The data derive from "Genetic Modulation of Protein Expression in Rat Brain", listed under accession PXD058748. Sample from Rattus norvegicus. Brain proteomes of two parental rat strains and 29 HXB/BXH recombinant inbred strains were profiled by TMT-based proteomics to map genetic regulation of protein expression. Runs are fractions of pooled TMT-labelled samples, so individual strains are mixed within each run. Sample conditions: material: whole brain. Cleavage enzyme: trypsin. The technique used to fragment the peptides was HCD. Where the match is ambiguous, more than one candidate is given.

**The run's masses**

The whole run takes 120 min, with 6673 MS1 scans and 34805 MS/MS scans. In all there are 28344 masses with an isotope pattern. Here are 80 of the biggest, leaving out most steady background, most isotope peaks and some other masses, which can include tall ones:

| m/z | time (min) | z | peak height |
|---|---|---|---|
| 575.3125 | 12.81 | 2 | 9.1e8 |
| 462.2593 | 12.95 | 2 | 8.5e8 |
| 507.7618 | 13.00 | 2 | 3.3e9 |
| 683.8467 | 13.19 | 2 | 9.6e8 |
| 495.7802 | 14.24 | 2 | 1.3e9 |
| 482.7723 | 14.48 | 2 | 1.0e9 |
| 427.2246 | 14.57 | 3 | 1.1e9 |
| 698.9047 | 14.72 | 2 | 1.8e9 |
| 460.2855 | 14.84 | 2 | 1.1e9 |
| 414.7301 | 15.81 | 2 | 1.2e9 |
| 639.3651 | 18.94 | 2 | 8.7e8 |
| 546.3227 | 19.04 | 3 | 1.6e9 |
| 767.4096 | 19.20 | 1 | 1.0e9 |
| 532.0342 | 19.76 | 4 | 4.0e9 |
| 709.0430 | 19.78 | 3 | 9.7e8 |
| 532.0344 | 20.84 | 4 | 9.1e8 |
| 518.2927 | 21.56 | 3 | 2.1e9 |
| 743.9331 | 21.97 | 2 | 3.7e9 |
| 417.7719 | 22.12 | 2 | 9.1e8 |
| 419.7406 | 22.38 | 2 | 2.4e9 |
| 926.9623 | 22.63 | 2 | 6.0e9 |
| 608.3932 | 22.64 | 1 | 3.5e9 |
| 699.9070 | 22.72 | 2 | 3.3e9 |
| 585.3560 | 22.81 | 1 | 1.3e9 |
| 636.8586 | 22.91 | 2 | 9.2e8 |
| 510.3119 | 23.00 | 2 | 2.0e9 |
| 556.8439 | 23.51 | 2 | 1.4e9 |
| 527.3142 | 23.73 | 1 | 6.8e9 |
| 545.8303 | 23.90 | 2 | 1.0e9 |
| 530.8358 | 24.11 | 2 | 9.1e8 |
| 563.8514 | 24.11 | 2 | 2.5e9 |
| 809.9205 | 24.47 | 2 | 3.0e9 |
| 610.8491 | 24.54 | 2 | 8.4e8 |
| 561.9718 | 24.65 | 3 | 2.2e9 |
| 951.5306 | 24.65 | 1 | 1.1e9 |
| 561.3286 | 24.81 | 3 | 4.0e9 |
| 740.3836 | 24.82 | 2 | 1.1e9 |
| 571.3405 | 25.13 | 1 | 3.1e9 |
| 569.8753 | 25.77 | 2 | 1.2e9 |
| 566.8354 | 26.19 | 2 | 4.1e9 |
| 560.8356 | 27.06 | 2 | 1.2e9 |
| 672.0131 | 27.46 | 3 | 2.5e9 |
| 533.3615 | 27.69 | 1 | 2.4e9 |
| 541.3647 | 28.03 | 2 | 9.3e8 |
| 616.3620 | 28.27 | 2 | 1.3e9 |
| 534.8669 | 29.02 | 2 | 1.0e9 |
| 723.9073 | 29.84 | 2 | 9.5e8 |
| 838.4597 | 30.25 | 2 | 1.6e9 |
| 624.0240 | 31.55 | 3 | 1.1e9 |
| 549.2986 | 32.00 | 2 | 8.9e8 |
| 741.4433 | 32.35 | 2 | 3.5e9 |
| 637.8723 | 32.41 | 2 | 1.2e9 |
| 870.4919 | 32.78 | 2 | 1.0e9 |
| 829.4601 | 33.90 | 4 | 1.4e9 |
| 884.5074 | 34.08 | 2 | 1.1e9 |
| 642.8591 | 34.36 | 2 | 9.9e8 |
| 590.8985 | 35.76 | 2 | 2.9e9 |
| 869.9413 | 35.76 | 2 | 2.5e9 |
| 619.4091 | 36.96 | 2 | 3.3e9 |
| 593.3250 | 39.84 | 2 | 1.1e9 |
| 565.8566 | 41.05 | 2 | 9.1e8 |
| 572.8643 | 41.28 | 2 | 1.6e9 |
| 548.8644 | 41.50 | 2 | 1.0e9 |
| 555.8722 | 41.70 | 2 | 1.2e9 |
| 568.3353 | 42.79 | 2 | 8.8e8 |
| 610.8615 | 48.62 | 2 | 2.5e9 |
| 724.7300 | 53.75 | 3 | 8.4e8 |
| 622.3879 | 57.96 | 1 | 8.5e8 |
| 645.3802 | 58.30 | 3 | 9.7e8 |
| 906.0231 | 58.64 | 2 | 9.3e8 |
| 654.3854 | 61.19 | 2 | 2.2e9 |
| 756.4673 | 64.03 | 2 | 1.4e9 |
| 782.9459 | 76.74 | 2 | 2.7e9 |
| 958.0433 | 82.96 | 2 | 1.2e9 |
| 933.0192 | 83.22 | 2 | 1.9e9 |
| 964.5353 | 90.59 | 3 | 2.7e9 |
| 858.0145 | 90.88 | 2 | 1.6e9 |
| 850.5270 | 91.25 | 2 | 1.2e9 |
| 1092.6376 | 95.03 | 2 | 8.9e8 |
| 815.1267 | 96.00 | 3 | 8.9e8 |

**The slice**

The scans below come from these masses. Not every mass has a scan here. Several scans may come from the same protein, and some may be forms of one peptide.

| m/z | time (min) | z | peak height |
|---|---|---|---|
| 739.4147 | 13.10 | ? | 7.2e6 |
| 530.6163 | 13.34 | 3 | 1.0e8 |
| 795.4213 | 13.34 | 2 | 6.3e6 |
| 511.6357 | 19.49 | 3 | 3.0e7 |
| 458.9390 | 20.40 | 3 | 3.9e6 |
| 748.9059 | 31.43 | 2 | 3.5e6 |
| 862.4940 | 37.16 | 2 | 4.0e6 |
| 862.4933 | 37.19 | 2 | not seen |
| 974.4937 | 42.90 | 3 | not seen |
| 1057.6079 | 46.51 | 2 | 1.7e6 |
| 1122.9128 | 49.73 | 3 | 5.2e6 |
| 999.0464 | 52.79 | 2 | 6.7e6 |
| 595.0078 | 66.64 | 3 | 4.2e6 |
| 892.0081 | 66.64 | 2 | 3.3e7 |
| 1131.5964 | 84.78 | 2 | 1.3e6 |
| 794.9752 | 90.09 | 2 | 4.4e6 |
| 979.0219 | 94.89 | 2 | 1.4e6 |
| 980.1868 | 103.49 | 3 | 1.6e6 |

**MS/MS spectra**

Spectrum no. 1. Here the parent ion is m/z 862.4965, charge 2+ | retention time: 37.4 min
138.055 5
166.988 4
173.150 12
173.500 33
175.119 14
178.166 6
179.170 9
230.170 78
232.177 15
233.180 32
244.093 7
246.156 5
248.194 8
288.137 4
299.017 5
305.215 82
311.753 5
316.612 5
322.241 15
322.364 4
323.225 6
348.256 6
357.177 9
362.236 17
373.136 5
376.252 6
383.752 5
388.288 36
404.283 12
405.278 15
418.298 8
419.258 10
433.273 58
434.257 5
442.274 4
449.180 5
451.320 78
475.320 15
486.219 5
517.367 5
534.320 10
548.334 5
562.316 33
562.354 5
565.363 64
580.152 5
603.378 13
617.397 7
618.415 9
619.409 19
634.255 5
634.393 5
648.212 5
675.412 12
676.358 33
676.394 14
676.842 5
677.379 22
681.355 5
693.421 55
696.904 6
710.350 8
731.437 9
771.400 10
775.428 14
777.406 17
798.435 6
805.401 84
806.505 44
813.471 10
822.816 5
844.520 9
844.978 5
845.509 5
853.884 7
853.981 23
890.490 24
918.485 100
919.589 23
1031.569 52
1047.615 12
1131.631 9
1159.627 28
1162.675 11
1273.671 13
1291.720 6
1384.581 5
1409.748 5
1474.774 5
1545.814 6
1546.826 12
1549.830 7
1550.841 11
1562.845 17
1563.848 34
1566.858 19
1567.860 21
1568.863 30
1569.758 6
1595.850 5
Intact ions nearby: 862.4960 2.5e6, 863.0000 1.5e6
Best match: [+304.2071]-QENELLQNK[+304.2071], probability 0.99
From: Macoilin (Maco1, Q4V7D3)
Peaks accounted for: [(451.320, "y1"), (565.363, "y2"), (693.421, "y3"), (806.505, "y4"), (919.589, "y5"), (1162.675, "y7"), (1291.720, "y8"), (433.273, "b1"), (562.316, "b2"), (676.358, "b3"), (805.401, "b4"), (918.485, "b5"), (1031.569, "b6"), (1159.627, "b7"), (1273.671, "b8"), (548.334, "y2-NH3"), (675.412, "y3-H2O"), (676.394, "y3-NH3"), (405.278, "a1"), (534.320, "a2"), (777.406, "a4"), (890.490, "a5"), (1131.631, "a7"), (853.981, "parent-NH3(2+)"), (244.093, "EN internal"), (357.177, "NEL internal"), (373.136, "ENE internal"), (486.219, "ENEL internal"), (305.215, "intact tag")]

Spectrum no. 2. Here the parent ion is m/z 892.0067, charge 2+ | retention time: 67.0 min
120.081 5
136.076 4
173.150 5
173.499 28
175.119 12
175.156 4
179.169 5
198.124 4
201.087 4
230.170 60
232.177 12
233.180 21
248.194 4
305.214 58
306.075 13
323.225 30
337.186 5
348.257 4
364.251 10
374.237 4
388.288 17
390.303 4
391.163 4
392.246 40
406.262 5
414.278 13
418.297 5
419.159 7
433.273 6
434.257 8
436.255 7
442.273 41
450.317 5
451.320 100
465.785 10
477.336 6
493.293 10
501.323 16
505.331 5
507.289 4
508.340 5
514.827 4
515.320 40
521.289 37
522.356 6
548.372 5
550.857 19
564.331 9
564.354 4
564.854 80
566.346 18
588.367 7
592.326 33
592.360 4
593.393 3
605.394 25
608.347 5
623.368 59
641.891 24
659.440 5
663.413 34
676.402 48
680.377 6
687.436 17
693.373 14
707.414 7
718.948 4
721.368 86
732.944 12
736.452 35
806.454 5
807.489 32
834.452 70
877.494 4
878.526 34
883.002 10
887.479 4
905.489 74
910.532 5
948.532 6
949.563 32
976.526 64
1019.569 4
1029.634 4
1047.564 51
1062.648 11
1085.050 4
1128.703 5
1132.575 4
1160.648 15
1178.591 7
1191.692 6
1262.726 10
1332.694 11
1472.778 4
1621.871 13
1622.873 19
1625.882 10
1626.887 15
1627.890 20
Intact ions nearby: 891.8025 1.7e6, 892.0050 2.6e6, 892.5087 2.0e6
Best match: [+304.2071]-SEAELAAALGDK[+304.2071], probability 0.99
From: Lamin B2 (Lmnb2, A0A8I5ZMS1)
Peaks accounted for: [(451.320, "y1"), (566.346, "y2"), (623.368, "y3"), (736.452, "y4"), (807.489, "y5"), (878.526, "y6"), (949.563, "y7"), (1062.648, "y8"), (1191.692, "y9"), (1262.726, "y10"), (392.246, "b1"), (521.289, "b2"), (592.326, "b3"), (721.368, "b4"), (834.452, "b5"), (905.489, "b6"), (976.526, "b7"), (1047.564, "b8"), (1160.648, "b9"), (1332.694, "b11"), (887.479, "b6-H2O"), (364.251, "a1"), (493.293, "a2"), (564.331, "a3"), (693.373, "a4"), (806.454, "a5"), (877.494, "a6"), (948.532, "a7"), (1019.569, "a8"), (883.002, "parent-H2O(2+)"), (201.087, "EA internal"), (305.214, "intact tag")]

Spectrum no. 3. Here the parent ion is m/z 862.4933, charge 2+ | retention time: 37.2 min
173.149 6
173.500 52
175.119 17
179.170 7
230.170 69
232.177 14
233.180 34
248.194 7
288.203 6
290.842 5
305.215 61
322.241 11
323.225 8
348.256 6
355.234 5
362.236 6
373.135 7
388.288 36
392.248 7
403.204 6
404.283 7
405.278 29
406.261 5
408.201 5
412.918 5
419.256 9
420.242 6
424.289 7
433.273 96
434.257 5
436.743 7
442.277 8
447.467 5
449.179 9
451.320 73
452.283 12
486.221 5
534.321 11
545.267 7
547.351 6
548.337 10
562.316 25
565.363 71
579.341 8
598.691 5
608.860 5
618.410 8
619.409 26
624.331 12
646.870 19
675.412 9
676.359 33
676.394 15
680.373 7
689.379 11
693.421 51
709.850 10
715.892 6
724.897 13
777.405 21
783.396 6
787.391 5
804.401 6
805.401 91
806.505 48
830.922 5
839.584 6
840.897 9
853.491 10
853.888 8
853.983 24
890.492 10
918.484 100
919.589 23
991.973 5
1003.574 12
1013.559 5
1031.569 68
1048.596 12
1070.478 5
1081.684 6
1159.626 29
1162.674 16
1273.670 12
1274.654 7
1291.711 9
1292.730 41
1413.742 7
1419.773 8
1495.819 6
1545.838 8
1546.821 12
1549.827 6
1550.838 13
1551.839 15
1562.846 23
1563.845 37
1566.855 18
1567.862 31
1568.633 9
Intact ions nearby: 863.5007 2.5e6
Same precursor as scan 1 and at about the same time. The peaks in common include that scan's b8, y1, y2, y3, y4, y5, y7 and y8.
Best match: [+304.2071]-QENELLQNK[+304.2071], probability 0.99
From: Macoilin (Maco1, Q4V7D3)
Peaks accounted for: [(451.320, "y1"), (565.363, "y2"), (693.421, "y3"), (806.505, "y4"), (919.589, "y5"), (1162.674, "y7"), (1291.711, "y8"), (433.273, "b1"), (562.316, "b2"), (676.359, "b3"), (805.401, "b4"), (918.484, "b5"), (1031.569, "b6"), (1159.626, "b7"), (1273.670, "b8"), (547.351, "y2-H2O"), (548.337, "y2-NH3"), (675.412, "y3-H2O"), (676.394, "y3-NH3"), (787.391, "b4-H2O"), (1013.559, "b6-H2O"), (405.278, "a1"), (534.321, "a2"), (777.405, "a4"), (890.492, "a5"), (1003.574, "a6"), (853.491, "parent-H2O(2+)"), (853.983, "parent-NH3(2+)"), (355.234, "LLQ internal"), (373.135, "ENE internal"), (486.221, "ENEL internal"), (305.215, "intact tag")]

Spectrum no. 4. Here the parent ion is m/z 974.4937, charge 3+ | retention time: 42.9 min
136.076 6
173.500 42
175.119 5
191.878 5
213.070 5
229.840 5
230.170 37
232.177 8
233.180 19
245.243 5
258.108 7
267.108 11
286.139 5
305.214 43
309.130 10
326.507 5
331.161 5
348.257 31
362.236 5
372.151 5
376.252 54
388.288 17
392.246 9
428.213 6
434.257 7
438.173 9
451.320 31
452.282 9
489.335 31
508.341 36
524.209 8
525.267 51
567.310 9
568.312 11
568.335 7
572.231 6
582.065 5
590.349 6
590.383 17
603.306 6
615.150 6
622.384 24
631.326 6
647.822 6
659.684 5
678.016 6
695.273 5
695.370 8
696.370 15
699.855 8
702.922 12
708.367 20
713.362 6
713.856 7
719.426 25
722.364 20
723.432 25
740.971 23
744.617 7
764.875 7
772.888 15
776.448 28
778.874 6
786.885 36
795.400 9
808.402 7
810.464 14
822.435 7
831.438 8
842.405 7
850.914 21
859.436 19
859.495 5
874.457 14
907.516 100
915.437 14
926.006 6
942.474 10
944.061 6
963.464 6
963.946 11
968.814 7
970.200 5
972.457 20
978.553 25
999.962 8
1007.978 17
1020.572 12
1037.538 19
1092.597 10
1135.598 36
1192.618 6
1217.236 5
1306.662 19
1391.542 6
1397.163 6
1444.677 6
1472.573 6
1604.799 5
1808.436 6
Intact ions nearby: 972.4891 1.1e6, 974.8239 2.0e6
Best match: [+304.2071]-ALTEGMLDGNHEQENAPSTNGK[+304.2071], probability 0.99
From: PTPRF interacting protein alpha 1 (Ppfia1, A0A0G2K3L9)
Peaks accounted for: [(451.320, "y1"), (508.341, "y2"), (622.384, "y3"), (723.432, "y4"), (810.464, "y5"), (907.516, "y6"), (978.553, "y7"), (1092.597, "y8"), (808.402, "y12(2+)"), (376.252, "b1"), (489.335, "b2"), (590.383, "b3"), (719.426, "b4"), (776.448, "b5"), (1020.572, "b7"), (1135.598, "b8"), (1192.618, "b9"), (1306.662, "b10"), (722.364, "b11(2+)"), (786.885, "b12(2+)"), (850.914, "b13(2+)"), (915.437, "b14(2+)"), (972.457, "b15(2+)"), (1007.978, "b16(2+)"), (713.362, "b11-H2O(2+)"), (713.856, "b11-NH3(2+)"), (842.405, "b13-NH3(2+)"), (963.946, "b15-NH3(2+)"), (348.257, "a1"), (968.814, "parent-NH3(3+)"), (258.108, "EQ internal"), (267.108, "HE internal"), (286.139, "LDG internal"), (309.130, "GNH internal"), (372.151, "QEN internal"), (438.173, "GNHE internal"), (524.209, "HEQE internal"), (305.214, "intact tag")]

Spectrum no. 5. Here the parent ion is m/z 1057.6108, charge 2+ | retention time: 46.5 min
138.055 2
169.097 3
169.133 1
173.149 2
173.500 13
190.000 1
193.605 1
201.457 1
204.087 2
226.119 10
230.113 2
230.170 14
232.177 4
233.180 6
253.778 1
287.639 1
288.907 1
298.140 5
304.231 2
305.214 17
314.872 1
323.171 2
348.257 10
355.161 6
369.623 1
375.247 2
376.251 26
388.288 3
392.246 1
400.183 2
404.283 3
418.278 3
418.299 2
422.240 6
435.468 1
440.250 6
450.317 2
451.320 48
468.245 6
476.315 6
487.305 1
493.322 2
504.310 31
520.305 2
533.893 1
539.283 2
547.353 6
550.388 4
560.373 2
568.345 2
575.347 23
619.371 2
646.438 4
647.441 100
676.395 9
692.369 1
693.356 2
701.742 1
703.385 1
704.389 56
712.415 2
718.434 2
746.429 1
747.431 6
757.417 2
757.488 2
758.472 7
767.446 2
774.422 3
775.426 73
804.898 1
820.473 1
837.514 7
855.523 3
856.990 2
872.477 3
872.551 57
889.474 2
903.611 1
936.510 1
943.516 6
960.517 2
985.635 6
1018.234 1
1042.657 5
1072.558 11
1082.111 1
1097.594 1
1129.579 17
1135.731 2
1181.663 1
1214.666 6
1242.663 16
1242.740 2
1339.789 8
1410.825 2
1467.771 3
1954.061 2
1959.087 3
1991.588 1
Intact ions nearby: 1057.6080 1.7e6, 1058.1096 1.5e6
Best match: [+304.2071]-AQAEAPAEGLPQPVK[+304.2071], probability 0.99
From: Nucleolar protein 6 (Nol6, A0A0G2QC27)
Peaks accounted for: [(451.320, "y1"), (550.388, "y2"), (647.441, "y3"), (872.551, "y5"), (985.635, "y6"), (1042.657, "y7"), (1242.740, "y9"), (1339.789, "y10"), (1410.825, "y11"), (376.251, "b1"), (504.310, "b2"), (575.347, "b3"), (704.389, "b4"), (775.426, "b5"), (872.477, "b6"), (943.516, "b7"), (1072.558, "b8"), (1129.579, "b9"), (1242.663, "b10"), (1467.771, "b12"), (757.488, "y4-H2O"), (758.472, "y4-NH3"), (855.523, "y5-NH3"), (757.417, "b5-H2O"), (348.257, "a1"), (476.315, "a2"), (547.353, "a3"), (676.395, "a4"), (747.431, "a5"), (1214.666, "a10"), (169.097, "AP internal"), (226.119, "PQ internal"), (298.140, "EAP internal"), (323.171, "PQP internal"), (355.161, "PAEG internal"), (400.183, "QAEA internal"), (422.240, "PQPV internal"), (468.245, "PAEGL internal"), (305.214, "intact tag")]

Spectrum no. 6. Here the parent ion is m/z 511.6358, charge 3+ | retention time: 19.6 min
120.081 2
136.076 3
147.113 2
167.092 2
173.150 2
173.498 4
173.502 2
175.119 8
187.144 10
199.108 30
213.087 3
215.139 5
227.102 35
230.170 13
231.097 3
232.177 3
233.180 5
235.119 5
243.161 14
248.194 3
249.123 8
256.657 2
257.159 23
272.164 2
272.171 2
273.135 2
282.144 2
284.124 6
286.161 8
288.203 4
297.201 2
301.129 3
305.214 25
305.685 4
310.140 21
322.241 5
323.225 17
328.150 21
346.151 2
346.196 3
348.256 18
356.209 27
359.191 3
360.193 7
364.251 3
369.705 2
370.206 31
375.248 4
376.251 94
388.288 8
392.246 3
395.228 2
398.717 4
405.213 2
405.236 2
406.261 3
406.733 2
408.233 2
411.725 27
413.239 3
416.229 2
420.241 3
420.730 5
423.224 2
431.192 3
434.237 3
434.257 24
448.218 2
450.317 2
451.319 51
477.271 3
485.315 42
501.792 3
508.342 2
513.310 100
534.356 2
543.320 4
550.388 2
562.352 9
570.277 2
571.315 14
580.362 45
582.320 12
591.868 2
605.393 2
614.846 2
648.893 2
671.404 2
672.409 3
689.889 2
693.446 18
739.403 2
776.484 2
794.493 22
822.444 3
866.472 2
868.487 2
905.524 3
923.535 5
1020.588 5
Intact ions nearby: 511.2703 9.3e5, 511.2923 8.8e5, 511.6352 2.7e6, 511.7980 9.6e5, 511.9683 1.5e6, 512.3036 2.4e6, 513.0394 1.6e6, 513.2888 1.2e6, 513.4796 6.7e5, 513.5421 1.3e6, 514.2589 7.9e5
Best match: [+304.2071]-AHPETLEK[+304.2071], probability 0.99
From: Myoglobin (Mb, Q9QZ76)
Peaks accounted for: [(451.319, "y1"), (580.362, "y2"), (693.446, "y3"), (794.493, "y4"), (923.535, "y5"), (1020.588, "y6"), (376.251, "b1"), (513.310, "b2"), (257.159, "b2(2+)"), (305.685, "b3(2+)"), (739.403, "b4"), (370.206, "b4(2+)"), (420.730, "b5(2+)"), (477.271, "b6(2+)"), (562.352, "y2-H2O"), (776.484, "y4-H2O"), (905.524, "y5-H2O"), (501.792, "y6-H2O(2+)"), (822.444, "b5-H2O"), (411.725, "b5-H2O(2+)"), (348.256, "a1"), (485.315, "a2"), (187.144, "TL-CO internal"), (199.108, "PE-CO internal"), (213.087, "ET-H2O internal"), (215.139, "TL internal"), (227.102, "PE internal"), (231.097, "ET internal"), (235.119, "HP internal"), (310.140, "PET-H2O internal"), (328.150, "PET internal"), (570.277, "PETLE internal"), (305.214, "intact tag")]

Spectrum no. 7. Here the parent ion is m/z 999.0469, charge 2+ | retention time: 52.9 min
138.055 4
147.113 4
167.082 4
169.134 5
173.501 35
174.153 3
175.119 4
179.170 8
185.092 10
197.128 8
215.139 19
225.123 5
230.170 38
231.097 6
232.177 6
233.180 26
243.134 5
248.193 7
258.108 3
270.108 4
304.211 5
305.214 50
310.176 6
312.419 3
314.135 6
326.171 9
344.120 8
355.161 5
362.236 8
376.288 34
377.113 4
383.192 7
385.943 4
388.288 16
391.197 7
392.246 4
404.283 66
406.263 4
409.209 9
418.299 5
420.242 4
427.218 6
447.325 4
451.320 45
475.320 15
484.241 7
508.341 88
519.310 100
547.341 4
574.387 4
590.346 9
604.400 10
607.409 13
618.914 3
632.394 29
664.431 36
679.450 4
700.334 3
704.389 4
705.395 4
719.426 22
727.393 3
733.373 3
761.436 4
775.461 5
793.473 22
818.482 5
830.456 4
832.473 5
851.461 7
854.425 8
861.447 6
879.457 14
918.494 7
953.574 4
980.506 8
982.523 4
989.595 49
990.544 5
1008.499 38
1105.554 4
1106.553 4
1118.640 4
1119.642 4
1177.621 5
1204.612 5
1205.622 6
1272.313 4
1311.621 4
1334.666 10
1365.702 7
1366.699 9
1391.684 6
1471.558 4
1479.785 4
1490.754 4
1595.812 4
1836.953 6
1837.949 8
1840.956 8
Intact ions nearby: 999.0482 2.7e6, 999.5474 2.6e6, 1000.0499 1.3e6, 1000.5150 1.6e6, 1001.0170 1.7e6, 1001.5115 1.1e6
Best match: [+304.2071]-VDISC[+57.0215]EPVEGVGK[+304.2071], probability 0.99
From: TP53-binding protein 1 (Tp53bp1, F1M842)
Peaks accounted for: [(451.320, "y1"), (508.341, "y2"), (607.409, "y3"), (664.431, "y4"), (793.473, "y5"), (989.595, "y7"), (1118.640, "y8"), (1365.702, "y10"), (404.283, "b1"), (519.310, "b2"), (632.394, "b3"), (719.426, "b4"), (879.457, "b5"), (1008.499, "b6"), (1105.554, "b7"), (1204.612, "b8"), (775.461, "y5-H2O"), (861.447, "b5-H2O"), (376.288, "a1"), (604.400, "a3"), (851.461, "a5"), (980.506, "a6"), (169.134, "PV-CO internal"), (197.128, "PV internal"), (326.171, "EPV internal"), (377.113, "SC[+57.0215]E internal"), (383.192, "PVEG internal"), (305.214, "intact tag"), (1106.553, "b7 M+1"), (1119.642, "y8 M+1"), (1205.622, "b8 M+1"), (1366.699, "y10 M+1")]

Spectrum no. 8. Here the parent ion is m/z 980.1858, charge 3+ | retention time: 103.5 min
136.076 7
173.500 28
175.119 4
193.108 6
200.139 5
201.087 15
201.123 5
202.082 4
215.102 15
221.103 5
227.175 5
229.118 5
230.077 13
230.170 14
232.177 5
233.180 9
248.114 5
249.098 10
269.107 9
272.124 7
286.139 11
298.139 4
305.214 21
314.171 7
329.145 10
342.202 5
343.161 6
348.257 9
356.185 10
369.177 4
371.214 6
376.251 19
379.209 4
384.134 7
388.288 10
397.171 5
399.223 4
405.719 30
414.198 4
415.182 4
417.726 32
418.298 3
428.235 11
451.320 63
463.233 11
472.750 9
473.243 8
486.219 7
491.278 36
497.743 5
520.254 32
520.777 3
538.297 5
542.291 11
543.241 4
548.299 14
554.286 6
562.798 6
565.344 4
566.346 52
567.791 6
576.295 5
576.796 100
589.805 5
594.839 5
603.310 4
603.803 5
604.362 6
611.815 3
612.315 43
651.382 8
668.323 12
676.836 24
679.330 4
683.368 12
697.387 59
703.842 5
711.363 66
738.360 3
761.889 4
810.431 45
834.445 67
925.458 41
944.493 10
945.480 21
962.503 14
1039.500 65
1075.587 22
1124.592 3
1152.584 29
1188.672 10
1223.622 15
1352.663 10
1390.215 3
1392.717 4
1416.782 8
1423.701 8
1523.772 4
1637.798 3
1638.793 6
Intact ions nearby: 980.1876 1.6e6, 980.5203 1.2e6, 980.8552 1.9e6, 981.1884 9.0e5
Best match: [+304.2071]-ADGYVDNLAEAVDLLLQHMDK[+304.2071], probability 0.99
From: Phospholysine phosphohistidine inorganic pyrophosphate phosphatase (Lhpp, Q5I0D5)
Peaks accounted for: [(451.320, "y1"), (566.346, "y2"), (697.387, "y3"), (834.445, "y4"), (417.726, "y4(2+)"), (962.503, "y5"), (1075.587, "y6"), (538.297, "y6(2+)"), (1188.672, "y7"), (594.839, "y7(2+)"), (651.382, "y8(2+)"), (1416.782, "y9"), (376.251, "b1"), (491.278, "b2"), (548.299, "b3"), (711.363, "b4"), (810.431, "b5"), (925.458, "b6"), (1039.500, "b7"), (1152.584, "b8"), (1223.622, "b9"), (1352.663, "b10"), (1423.701, "b11"), (1637.798, "b13"), (944.493, "y5-H2O"), (945.480, "y5-NH3"), (472.750, "y5-H2O(2+)"), (473.243, "y5-NH3(2+)"), (348.257, "a1"), (683.368, "a4"), (1124.592, "a8"), (201.087, "AE internal"), (201.123, "DL-CO internal"), (202.082, "DN-CO internal"), (215.102, "VD internal"), (227.175, "LL internal"), (229.118, "DL internal"), (230.077, "DN internal"), (269.107, "HM internal"), (272.124, "AEA internal"), (286.139, "AVD internal"), (314.171, "LAE internal"), (329.145, "VDN internal"), (342.202, "DLL internal"), (343.161, "DNL internal"), (379.209, "LQH internal"), (384.134, "HMD internal"), (399.223, "AVDL internal"), (414.198, "DNLA internal"), (415.182, "EAVD internal"), (136.076, "imm Y"), (305.214, "intact tag"), (1638.793, "b13 M+1")]

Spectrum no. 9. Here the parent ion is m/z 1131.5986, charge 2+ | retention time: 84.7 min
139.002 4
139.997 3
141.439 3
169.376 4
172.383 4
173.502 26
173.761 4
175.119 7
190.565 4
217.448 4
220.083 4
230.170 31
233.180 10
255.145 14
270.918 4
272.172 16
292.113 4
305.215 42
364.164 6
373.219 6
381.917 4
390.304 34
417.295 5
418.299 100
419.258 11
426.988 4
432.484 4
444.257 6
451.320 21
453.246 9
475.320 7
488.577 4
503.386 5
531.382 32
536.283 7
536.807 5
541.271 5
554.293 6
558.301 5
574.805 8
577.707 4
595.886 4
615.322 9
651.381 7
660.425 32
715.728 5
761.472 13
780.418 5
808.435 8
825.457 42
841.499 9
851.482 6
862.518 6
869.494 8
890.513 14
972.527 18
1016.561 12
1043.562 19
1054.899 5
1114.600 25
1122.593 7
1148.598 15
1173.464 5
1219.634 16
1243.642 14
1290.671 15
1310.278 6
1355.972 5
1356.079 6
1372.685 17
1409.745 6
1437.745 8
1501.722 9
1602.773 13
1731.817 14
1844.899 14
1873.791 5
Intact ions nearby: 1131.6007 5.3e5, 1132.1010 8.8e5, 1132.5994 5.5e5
Best match: [+304.2071]-LLETEEEAAFPLGNATPR, probability 0.99
From: Amine oxidase [copper-containing] 3 (Aoc3, O08590)
Peaks accounted for: [(175.119, "y1"), (272.172, "y2"), (373.219, "y3"), (444.257, "y4"), (558.301, "y5"), (615.322, "y6"), (825.457, "y8"), (972.527, "y9"), (1043.562, "y10"), (1114.600, "y11"), (1243.642, "y12"), (1372.685, "y13"), (1501.722, "y14"), (1602.773, "y15"), (1731.817, "y16"), (1844.899, "y17"), (418.299, "b1"), (531.382, "b2"), (660.425, "b3"), (761.472, "b4"), (890.513, "b5"), (1148.598, "b7"), (1219.634, "b8"), (1290.671, "b9"), (1437.745, "b10"), (255.145, "y2-NH3"), (541.271, "y5-NH3"), (808.435, "y8-NH3"), (390.304, "a1"), (503.386, "a2"), (862.518, "a5"), (1409.745, "a10"), (1122.593, "parent-H2O(2+)"), (453.246, "PLGNA internal"), (554.293, "PLGNAT internal"), (305.215, "intact tag")]

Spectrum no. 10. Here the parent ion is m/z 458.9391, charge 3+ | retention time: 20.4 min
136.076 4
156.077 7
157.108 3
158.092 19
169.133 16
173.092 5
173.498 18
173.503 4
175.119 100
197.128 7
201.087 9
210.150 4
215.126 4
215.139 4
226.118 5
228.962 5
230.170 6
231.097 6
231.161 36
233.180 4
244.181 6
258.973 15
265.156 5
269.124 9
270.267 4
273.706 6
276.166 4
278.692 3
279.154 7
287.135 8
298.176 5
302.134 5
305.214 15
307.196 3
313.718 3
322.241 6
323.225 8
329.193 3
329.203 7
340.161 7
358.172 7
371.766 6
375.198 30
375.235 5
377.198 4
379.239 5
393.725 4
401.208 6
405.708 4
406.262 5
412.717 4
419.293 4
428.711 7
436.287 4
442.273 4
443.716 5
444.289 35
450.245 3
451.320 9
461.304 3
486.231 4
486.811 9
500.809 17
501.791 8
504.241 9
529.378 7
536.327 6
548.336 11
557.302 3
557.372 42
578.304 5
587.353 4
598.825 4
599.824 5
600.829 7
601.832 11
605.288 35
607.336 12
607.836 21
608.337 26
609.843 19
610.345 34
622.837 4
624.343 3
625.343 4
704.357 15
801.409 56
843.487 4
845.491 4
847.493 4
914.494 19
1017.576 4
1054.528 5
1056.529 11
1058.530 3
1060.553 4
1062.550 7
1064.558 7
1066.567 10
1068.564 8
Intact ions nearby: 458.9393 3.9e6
Best match: [+304.2071]-RLPVTEAER, probability 0.99
From: Torsin-1A-interacting protein 2 (Tor1aip2, Q6P752)
Peaks accounted for: [(175.119, "y1"), (375.198, "y3"), (504.241, "y4"), (605.288, "y5"), (704.357, "y6"), (801.409, "y7"), (401.208, "y7(2+)"), (914.494, "y8"), (231.161, "b1(2+)"), (436.287, "b5(2+)"), (500.809, "b6(2+)"), (536.327, "b7(2+)"), (157.108, "y1-H2O"), (158.092, "y1-NH3"), (287.135, "y2-NH3"), (358.172, "y3-NH3"), (486.231, "y4-H2O"), (557.372, "b2-NH3"), (169.133, "PV-CO internal"), (173.092, "EA-CO internal"), (197.128, "PV internal"), (201.087, "EA internal"), (231.097, "TE internal"), (298.176, "PVT internal"), (302.134, "TEA internal"), (305.214, "intact tag")]

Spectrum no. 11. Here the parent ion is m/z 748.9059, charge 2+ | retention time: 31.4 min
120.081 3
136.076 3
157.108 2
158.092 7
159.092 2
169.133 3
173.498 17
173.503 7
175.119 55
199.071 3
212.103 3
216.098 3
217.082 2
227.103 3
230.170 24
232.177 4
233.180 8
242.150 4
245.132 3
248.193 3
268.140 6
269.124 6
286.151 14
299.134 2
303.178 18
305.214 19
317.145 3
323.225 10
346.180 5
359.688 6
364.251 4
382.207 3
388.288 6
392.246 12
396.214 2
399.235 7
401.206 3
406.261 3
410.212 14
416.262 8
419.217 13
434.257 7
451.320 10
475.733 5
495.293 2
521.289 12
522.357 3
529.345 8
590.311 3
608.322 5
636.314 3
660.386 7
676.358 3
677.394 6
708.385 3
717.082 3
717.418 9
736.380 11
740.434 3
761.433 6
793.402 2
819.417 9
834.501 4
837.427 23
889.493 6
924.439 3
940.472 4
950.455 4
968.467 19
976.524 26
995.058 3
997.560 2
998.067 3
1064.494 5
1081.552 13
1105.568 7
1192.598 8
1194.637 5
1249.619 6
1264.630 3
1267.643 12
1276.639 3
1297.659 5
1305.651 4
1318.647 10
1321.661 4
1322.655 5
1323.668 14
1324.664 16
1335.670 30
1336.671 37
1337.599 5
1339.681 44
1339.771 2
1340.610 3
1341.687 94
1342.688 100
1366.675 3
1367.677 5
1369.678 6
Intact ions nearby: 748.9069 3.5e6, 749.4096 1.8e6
Best match: [+304.2071]-SESQTMLLQR, probability 0.99
From: Serine/threonine-protein kinase LMTK2 (Lmtk2, D3ZBH5)
Peaks accounted for: [(175.119, "y1"), (303.178, "y2"), (416.262, "y3"), (529.345, "y4"), (660.386, "y5"), (761.433, "y6"), (889.493, "y7"), (976.524, "y8"), (1105.568, "y9"), (392.246, "b1"), (521.289, "b2"), (608.322, "b3"), (736.380, "b4"), (837.427, "b5"), (968.467, "b6"), (1081.552, "b7"), (1194.637, "b8"), (157.108, "y1-H2O"), (158.092, "y1-NH3"), (286.151, "y2-NH3"), (399.235, "y3-NH3"), (590.311, "b3-H2O"), (819.417, "b5-H2O"), (950.455, "b6-H2O"), (364.251, "a1"), (708.385, "a4"), (940.472, "a6"), (299.134, "SQT-H2O internal"), (317.145, "SQT internal"), (346.180, "TML internal"), (305.214, "intact tag")]

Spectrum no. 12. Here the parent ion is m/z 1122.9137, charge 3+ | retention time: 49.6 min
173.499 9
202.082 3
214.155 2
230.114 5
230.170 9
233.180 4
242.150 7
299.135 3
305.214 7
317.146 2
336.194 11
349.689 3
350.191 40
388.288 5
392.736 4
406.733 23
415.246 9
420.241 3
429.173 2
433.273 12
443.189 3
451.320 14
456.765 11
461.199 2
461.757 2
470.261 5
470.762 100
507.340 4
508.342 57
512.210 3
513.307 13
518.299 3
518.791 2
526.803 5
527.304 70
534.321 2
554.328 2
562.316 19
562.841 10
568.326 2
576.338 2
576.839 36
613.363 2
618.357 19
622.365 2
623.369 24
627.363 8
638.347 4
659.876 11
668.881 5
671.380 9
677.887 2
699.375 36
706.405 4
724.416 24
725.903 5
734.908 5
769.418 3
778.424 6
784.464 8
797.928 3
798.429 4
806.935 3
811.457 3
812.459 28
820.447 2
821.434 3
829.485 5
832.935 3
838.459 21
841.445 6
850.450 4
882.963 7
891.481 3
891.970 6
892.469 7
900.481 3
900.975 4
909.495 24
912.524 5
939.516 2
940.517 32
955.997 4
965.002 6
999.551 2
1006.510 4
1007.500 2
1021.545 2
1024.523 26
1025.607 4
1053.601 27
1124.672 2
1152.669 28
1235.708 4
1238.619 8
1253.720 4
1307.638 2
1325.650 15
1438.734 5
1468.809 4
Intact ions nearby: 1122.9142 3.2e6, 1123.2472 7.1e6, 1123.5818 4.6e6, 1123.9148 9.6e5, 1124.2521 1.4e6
Best match: [+304.2071]-QEHLQLVTTNSGSTQLSDVDANTDGK[+304.2071], probability 0.99
From: TP53-binding protein 1 (Tp53bp1, F1M842)
Peaks accounted for: [(451.320, "y1"), (508.342, "y2"), (623.369, "y3"), (724.416, "y4"), (838.459, "y5"), (909.495, "y6"), (1024.523, "y7"), (1238.619, "y9"), (1325.650, "y10"), (1438.734, "y11"), (433.273, "b1"), (562.316, "b2"), (699.375, "b3"), (350.191, "b3(2+)"), (812.459, "b4"), (406.733, "b4(2+)"), (940.517, "b5"), (470.762, "b5(2+)"), (1053.601, "b6"), (527.304, "b6(2+)"), (1152.669, "b7"), (576.839, "b7(2+)"), (1253.720, "b8"), (627.363, "b8(2+)"), (677.887, "b9(2+)"), (1468.809, "b10"), (734.908, "b10(2+)"), (778.424, "b11(2+)"), (806.935, "b12(2+)"), (850.450, "b13(2+)"), (900.975, "b14(2+)"), (965.002, "b15(2+)"), (1021.545, "b16(2+)"), (706.405, "y4-H2O"), (820.447, "y5-H2O"), (821.434, "y5-NH3"), (891.481, "y6-H2O"), (892.469, "y6-NH3"), (1006.510, "y7-H2O"), (1007.500, "y7-NH3"), (1307.638, "y10-H2O"), (461.757, "b5-H2O(2+)"), (518.299, "b6-H2O(2+)"), (518.791, "b6-NH3(2+)"), (568.326, "b7-NH3(2+)"), (1235.708, "b8-H2O"), (618.357, "b8-H2O(2+)"), (668.881, "b9-H2O(2+)"), (725.903, "b10-H2O(2+)"), (769.418, "b11-H2O(2+)"), (797.928, "b12-H2O(2+)"), (841.445, "b13-H2O(2+)"), (891.970, "b14-H2O(2+)"), (955.997, "b15-H2O(2+)"), (534.321, "a2"), (671.380, "a3"), (784.464, "a4"), (912.524, "a5"), (1025.607, "a6"), (1124.672, "a7"), (202.082, "NS internal"), (214.155, "LQ-CO internal"), (230.114, "TQ internal"), (242.150, "LQ internal"), (299.135, "TTN-H2O internal"), (317.146, "TTN internal"), (305.214, "intact tag"), (798.429, "b12-H2O(2+) M+1")]

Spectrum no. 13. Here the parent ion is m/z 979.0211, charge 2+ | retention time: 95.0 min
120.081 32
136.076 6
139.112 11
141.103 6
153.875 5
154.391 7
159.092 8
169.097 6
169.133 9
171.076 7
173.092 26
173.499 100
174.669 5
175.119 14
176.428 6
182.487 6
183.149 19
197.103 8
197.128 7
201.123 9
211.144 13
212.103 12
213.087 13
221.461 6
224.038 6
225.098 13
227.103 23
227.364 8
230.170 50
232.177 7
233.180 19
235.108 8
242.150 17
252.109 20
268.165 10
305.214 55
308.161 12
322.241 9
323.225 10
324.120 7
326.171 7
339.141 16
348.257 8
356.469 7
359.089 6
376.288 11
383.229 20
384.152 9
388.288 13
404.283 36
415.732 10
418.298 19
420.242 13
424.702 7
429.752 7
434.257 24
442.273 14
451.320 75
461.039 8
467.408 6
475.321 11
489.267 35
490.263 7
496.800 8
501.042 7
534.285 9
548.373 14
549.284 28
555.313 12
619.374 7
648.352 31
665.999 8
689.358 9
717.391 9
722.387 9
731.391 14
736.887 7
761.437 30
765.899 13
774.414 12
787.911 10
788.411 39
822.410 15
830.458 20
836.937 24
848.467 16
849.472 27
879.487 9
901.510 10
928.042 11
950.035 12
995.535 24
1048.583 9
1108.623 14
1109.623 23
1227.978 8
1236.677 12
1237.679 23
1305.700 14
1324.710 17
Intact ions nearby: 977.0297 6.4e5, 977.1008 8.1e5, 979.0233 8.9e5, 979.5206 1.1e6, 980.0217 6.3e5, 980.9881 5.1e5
Best match: [+304.2071]-EDVLSFIQSHNPLGP, probability 0.99
From: Cap-specific mRNA (nucleoside-2'-O-)-methyltransferase 1 (Cmtr1, Q5U2Z5)
Peaks accounted for: [(173.092, "y2"), (383.229, "y4"), (434.257, "b1"), (549.284, "b2"), (648.352, "b3"), (761.437, "b4"), (848.467, "b5"), (995.535, "b6"), (1108.623, "b7"), (1236.677, "b8"), (787.911, "b11(2+)"), (268.165, "y3-H2O"), (830.458, "b5-H2O"), (1305.700, "b9-H2O"), (339.141, "SHN internal"), (120.081, "imm F"), (305.214, "intact tag")]

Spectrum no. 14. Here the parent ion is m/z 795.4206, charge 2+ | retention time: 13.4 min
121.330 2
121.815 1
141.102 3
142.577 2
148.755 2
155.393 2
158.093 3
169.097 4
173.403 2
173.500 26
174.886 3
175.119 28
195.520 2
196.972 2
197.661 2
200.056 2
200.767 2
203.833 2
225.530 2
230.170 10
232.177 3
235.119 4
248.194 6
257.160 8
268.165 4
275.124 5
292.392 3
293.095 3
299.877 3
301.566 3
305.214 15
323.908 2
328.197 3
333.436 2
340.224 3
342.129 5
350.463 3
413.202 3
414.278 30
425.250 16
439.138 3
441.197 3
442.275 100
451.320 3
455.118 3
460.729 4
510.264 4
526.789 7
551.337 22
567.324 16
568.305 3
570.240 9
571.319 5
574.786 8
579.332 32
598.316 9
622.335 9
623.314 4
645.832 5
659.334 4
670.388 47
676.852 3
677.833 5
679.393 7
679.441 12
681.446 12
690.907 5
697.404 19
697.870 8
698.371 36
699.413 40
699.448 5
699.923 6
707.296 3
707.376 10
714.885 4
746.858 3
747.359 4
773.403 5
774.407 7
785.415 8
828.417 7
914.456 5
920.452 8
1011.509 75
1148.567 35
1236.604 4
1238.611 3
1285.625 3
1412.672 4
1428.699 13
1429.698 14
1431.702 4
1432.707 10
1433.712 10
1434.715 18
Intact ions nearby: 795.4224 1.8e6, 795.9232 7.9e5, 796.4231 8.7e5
Best match: [+304.2071]-HHPEDVEPAVR, probability 0.99
From: Aldo-keto reductase family 1 member A1 (Akr1a1, P51635)
Peaks accounted for: [(175.119, "y1"), (571.319, "y5"), (670.388, "y6"), (785.415, "y7"), (914.456, "y8"), (1011.509, "y9"), (442.275, "b1"), (579.332, "b2"), (920.452, "b5"), (460.729, "b5(2+)"), (510.264, "b6(2+)"), (1148.567, "b7"), (574.786, "b7(2+)"), (623.314, "b8(2+)"), (158.093, "y1-NH3"), (257.160, "y2-NH3"), (328.197, "y3-NH3"), (425.250, "y4-NH3"), (414.278, "a1"), (551.337, "a2"), (141.102, "PA-CO internal"), (169.097, "PA internal"), (235.119, "HP internal"), (268.165, "PAV internal"), (342.129, "PED internal"), (441.197, "PEDV internal"), (570.240, "PEDVE internal"), (305.214, "intact tag")]

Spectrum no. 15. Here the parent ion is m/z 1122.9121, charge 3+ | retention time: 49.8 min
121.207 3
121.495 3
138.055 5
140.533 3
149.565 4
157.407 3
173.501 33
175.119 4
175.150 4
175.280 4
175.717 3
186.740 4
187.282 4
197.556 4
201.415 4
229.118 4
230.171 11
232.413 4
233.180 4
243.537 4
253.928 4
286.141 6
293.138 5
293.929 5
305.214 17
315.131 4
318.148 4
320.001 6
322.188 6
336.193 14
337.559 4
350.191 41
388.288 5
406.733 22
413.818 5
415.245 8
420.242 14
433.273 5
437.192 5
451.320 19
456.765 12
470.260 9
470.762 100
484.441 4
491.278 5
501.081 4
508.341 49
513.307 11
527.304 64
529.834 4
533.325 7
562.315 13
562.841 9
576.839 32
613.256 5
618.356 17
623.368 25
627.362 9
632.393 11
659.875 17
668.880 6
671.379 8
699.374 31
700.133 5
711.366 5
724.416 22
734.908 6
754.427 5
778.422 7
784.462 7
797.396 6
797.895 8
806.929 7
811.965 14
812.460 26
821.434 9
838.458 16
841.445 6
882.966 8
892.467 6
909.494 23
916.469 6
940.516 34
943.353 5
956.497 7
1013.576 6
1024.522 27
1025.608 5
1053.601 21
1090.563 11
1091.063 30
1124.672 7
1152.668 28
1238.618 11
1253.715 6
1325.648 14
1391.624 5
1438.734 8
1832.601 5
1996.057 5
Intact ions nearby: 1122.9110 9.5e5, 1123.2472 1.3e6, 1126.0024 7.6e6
The same precursor as scan 12 and at about the same time. The peaks in common include scan 12's y3, y4, y5, y6, y7, y9, y10 and y11.
Best match: [+304.2071]-QEHLQLVTTNSGSTQLSDVDANTDGK[+304.2071], probability 0.99
From: TP53-binding protein 1 (Tp53bp1, F1M842)
Peaks accounted for: [(451.320, "y1"), (508.341, "y2"), (623.368, "y3"), (724.416, "y4"), (838.458, "y5"), (909.494, "y6"), (1024.522, "y7"), (1238.618, "y9"), (1325.648, "y10"), (1438.734, "y11"), (433.273, "b1"), (562.315, "b2"), (699.374, "b3"), (350.191, "b3(2+)"), (812.460, "b4"), (406.733, "b4(2+)"), (940.516, "b5"), (470.762, "b5(2+)"), (1053.601, "b6"), (527.304, "b6(2+)"), (1152.668, "b7"), (576.839, "b7(2+)"), (1253.715, "b8"), (627.362, "b8(2+)"), (734.908, "b10(2+)"), (778.422, "b11(2+)"), (806.929, "b12(2+)"), (821.434, "y5-NH3"), (892.467, "y6-NH3"), (618.356, "b8-H2O(2+)"), (668.880, "b9-H2O(2+)"), (841.445, "b13-H2O(2+)"), (956.497, "b15-NH3(2+)"), (671.379, "a3"), (784.462, "a4"), (1025.608, "a6"), (1124.672, "a7"), (286.141, "VDA internal"), (305.214, "intact tag")]

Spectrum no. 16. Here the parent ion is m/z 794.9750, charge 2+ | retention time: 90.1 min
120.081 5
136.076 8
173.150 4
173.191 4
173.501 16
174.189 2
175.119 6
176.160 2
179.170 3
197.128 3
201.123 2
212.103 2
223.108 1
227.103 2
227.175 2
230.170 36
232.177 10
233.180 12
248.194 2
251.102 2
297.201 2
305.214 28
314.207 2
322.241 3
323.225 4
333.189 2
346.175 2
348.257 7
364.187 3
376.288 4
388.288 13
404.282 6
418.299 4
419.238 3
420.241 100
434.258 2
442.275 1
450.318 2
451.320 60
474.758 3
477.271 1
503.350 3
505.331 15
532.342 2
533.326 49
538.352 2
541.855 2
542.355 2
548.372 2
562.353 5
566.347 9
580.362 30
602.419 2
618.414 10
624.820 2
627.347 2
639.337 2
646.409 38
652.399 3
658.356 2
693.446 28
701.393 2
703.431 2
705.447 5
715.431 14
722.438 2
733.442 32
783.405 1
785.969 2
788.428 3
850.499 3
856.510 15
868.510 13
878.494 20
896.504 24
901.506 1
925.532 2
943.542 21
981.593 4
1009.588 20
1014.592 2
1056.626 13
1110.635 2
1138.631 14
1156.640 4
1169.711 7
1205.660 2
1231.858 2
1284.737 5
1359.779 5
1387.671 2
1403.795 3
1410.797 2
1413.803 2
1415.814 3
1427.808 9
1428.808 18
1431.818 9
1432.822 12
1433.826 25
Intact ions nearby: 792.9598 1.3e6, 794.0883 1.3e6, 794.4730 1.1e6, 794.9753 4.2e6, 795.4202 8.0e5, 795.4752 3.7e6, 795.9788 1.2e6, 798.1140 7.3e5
Best match: [+304.2071]-DILSYLEK[+304.2071], probability 0.99
From: E3 ubiquitin-protein ligase RNF130 (Rnf130, Q6Y290)
Peaks accounted for: [(451.320, "y1"), (580.362, "y2"), (693.446, "y3"), (856.510, "y4"), (943.542, "y5"), (1056.626, "y6"), (1169.711, "y7"), (420.241, "b1"), (533.326, "b2"), (646.409, "b3"), (733.442, "b4"), (896.504, "b5"), (1009.588, "b6"), (1138.631, "b7"), (562.353, "y2-H2O"), (925.532, "y5-H2O"), (715.431, "b4-H2O"), (878.494, "b5-H2O"), (505.331, "a2"), (618.414, "a3"), (705.447, "a4"), (868.510, "a5"), (981.593, "a6"), (1110.635, "a7"), (785.969, "parent-H2O(2+)"), (201.123, "LS internal"), (223.108, "SY-CO internal"), (227.175, "IL internal"), (251.102, "SY internal"), (314.207, "ILS internal"), (346.175, "LSY-H2O internal"), (364.187, "LSY internal"), (477.271, "ILSY internal"), (136.076, "imm Y"), (305.214, "intact tag")]

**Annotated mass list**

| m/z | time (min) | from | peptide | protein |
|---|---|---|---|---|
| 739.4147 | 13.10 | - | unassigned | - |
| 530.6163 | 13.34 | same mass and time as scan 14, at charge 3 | [+304.2071]-HHPEDVEPAVR | Akr1a1 |
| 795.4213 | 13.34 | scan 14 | [+304.2071]-HHPEDVEPAVR | Akr1a1 |
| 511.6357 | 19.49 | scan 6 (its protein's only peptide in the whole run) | [+304.2071]-AHPETLEK[+304.2071] | Mb (rests on one peptide) |
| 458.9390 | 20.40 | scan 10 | [+304.2071]-RLPVTEAER | Tor1aip2 |
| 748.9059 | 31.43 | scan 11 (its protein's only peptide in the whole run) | [+304.2071]-SESQTMLLQR | Lmtk2 (rests on one peptide) |
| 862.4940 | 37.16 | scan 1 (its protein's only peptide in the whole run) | [+304.2071]-QENELLQNK[+304.2071] | Maco1 (rests on one peptide) |
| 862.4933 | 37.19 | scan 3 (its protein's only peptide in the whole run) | [+304.2071]-QENELLQNK[+304.2071] | Maco1 (rests on one peptide) |
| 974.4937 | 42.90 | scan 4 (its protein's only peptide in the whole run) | [+304.2071]-ALTEGMLDGNHEQENAPSTNGK[+304.2071] | Ppfia1 (rests on one peptide) |
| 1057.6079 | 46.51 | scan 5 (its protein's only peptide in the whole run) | [+304.2071]-AQAEAPAEGLPQPVK[+304.2071] | Nol6 (rests on one peptide) |
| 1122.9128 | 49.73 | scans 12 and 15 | [+304.2071]-QEHLQLVTTNSGSTQLSDVDANTDGK[+304.2071] | Tp53bp1 |
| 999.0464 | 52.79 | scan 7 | [+304.2071]-VDISC[+57.0215]EPVEGVGK[+304.2071] | Tp53bp1 |
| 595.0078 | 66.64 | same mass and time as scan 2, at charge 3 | [+304.2071]-SEAELAAALGDK[+304.2071] | Lmnb2 |
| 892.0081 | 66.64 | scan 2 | [+304.2071]-SEAELAAALGDK[+304.2071] | Lmnb2 |
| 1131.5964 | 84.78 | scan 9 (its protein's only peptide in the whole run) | [+304.2071]-LLETEEEAAFPLGNATPR | Aoc3 (rests on one peptide) |
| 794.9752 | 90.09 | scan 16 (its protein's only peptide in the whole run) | [+304.2071]-DILSYLEK[+304.2071] | Rnf130 (rests on one peptide) |
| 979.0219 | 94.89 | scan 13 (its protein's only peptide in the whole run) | [+304.2071]-EDVLSFIQSHNPLGP | Cmtr1 (rests on one peptide) |
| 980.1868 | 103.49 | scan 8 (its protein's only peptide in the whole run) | [+304.2071]-ADGYVDNLAEAVDLLLQHMDK[+304.2071] | Lhpp (rests on one peptide) |

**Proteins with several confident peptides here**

- Scans 7, 12 and 15: 2 peptides of TP53-binding protein 1 (Tp53bp1, F1M842). These scans cover residues 195-220 and 769-781 of its 1972 residues.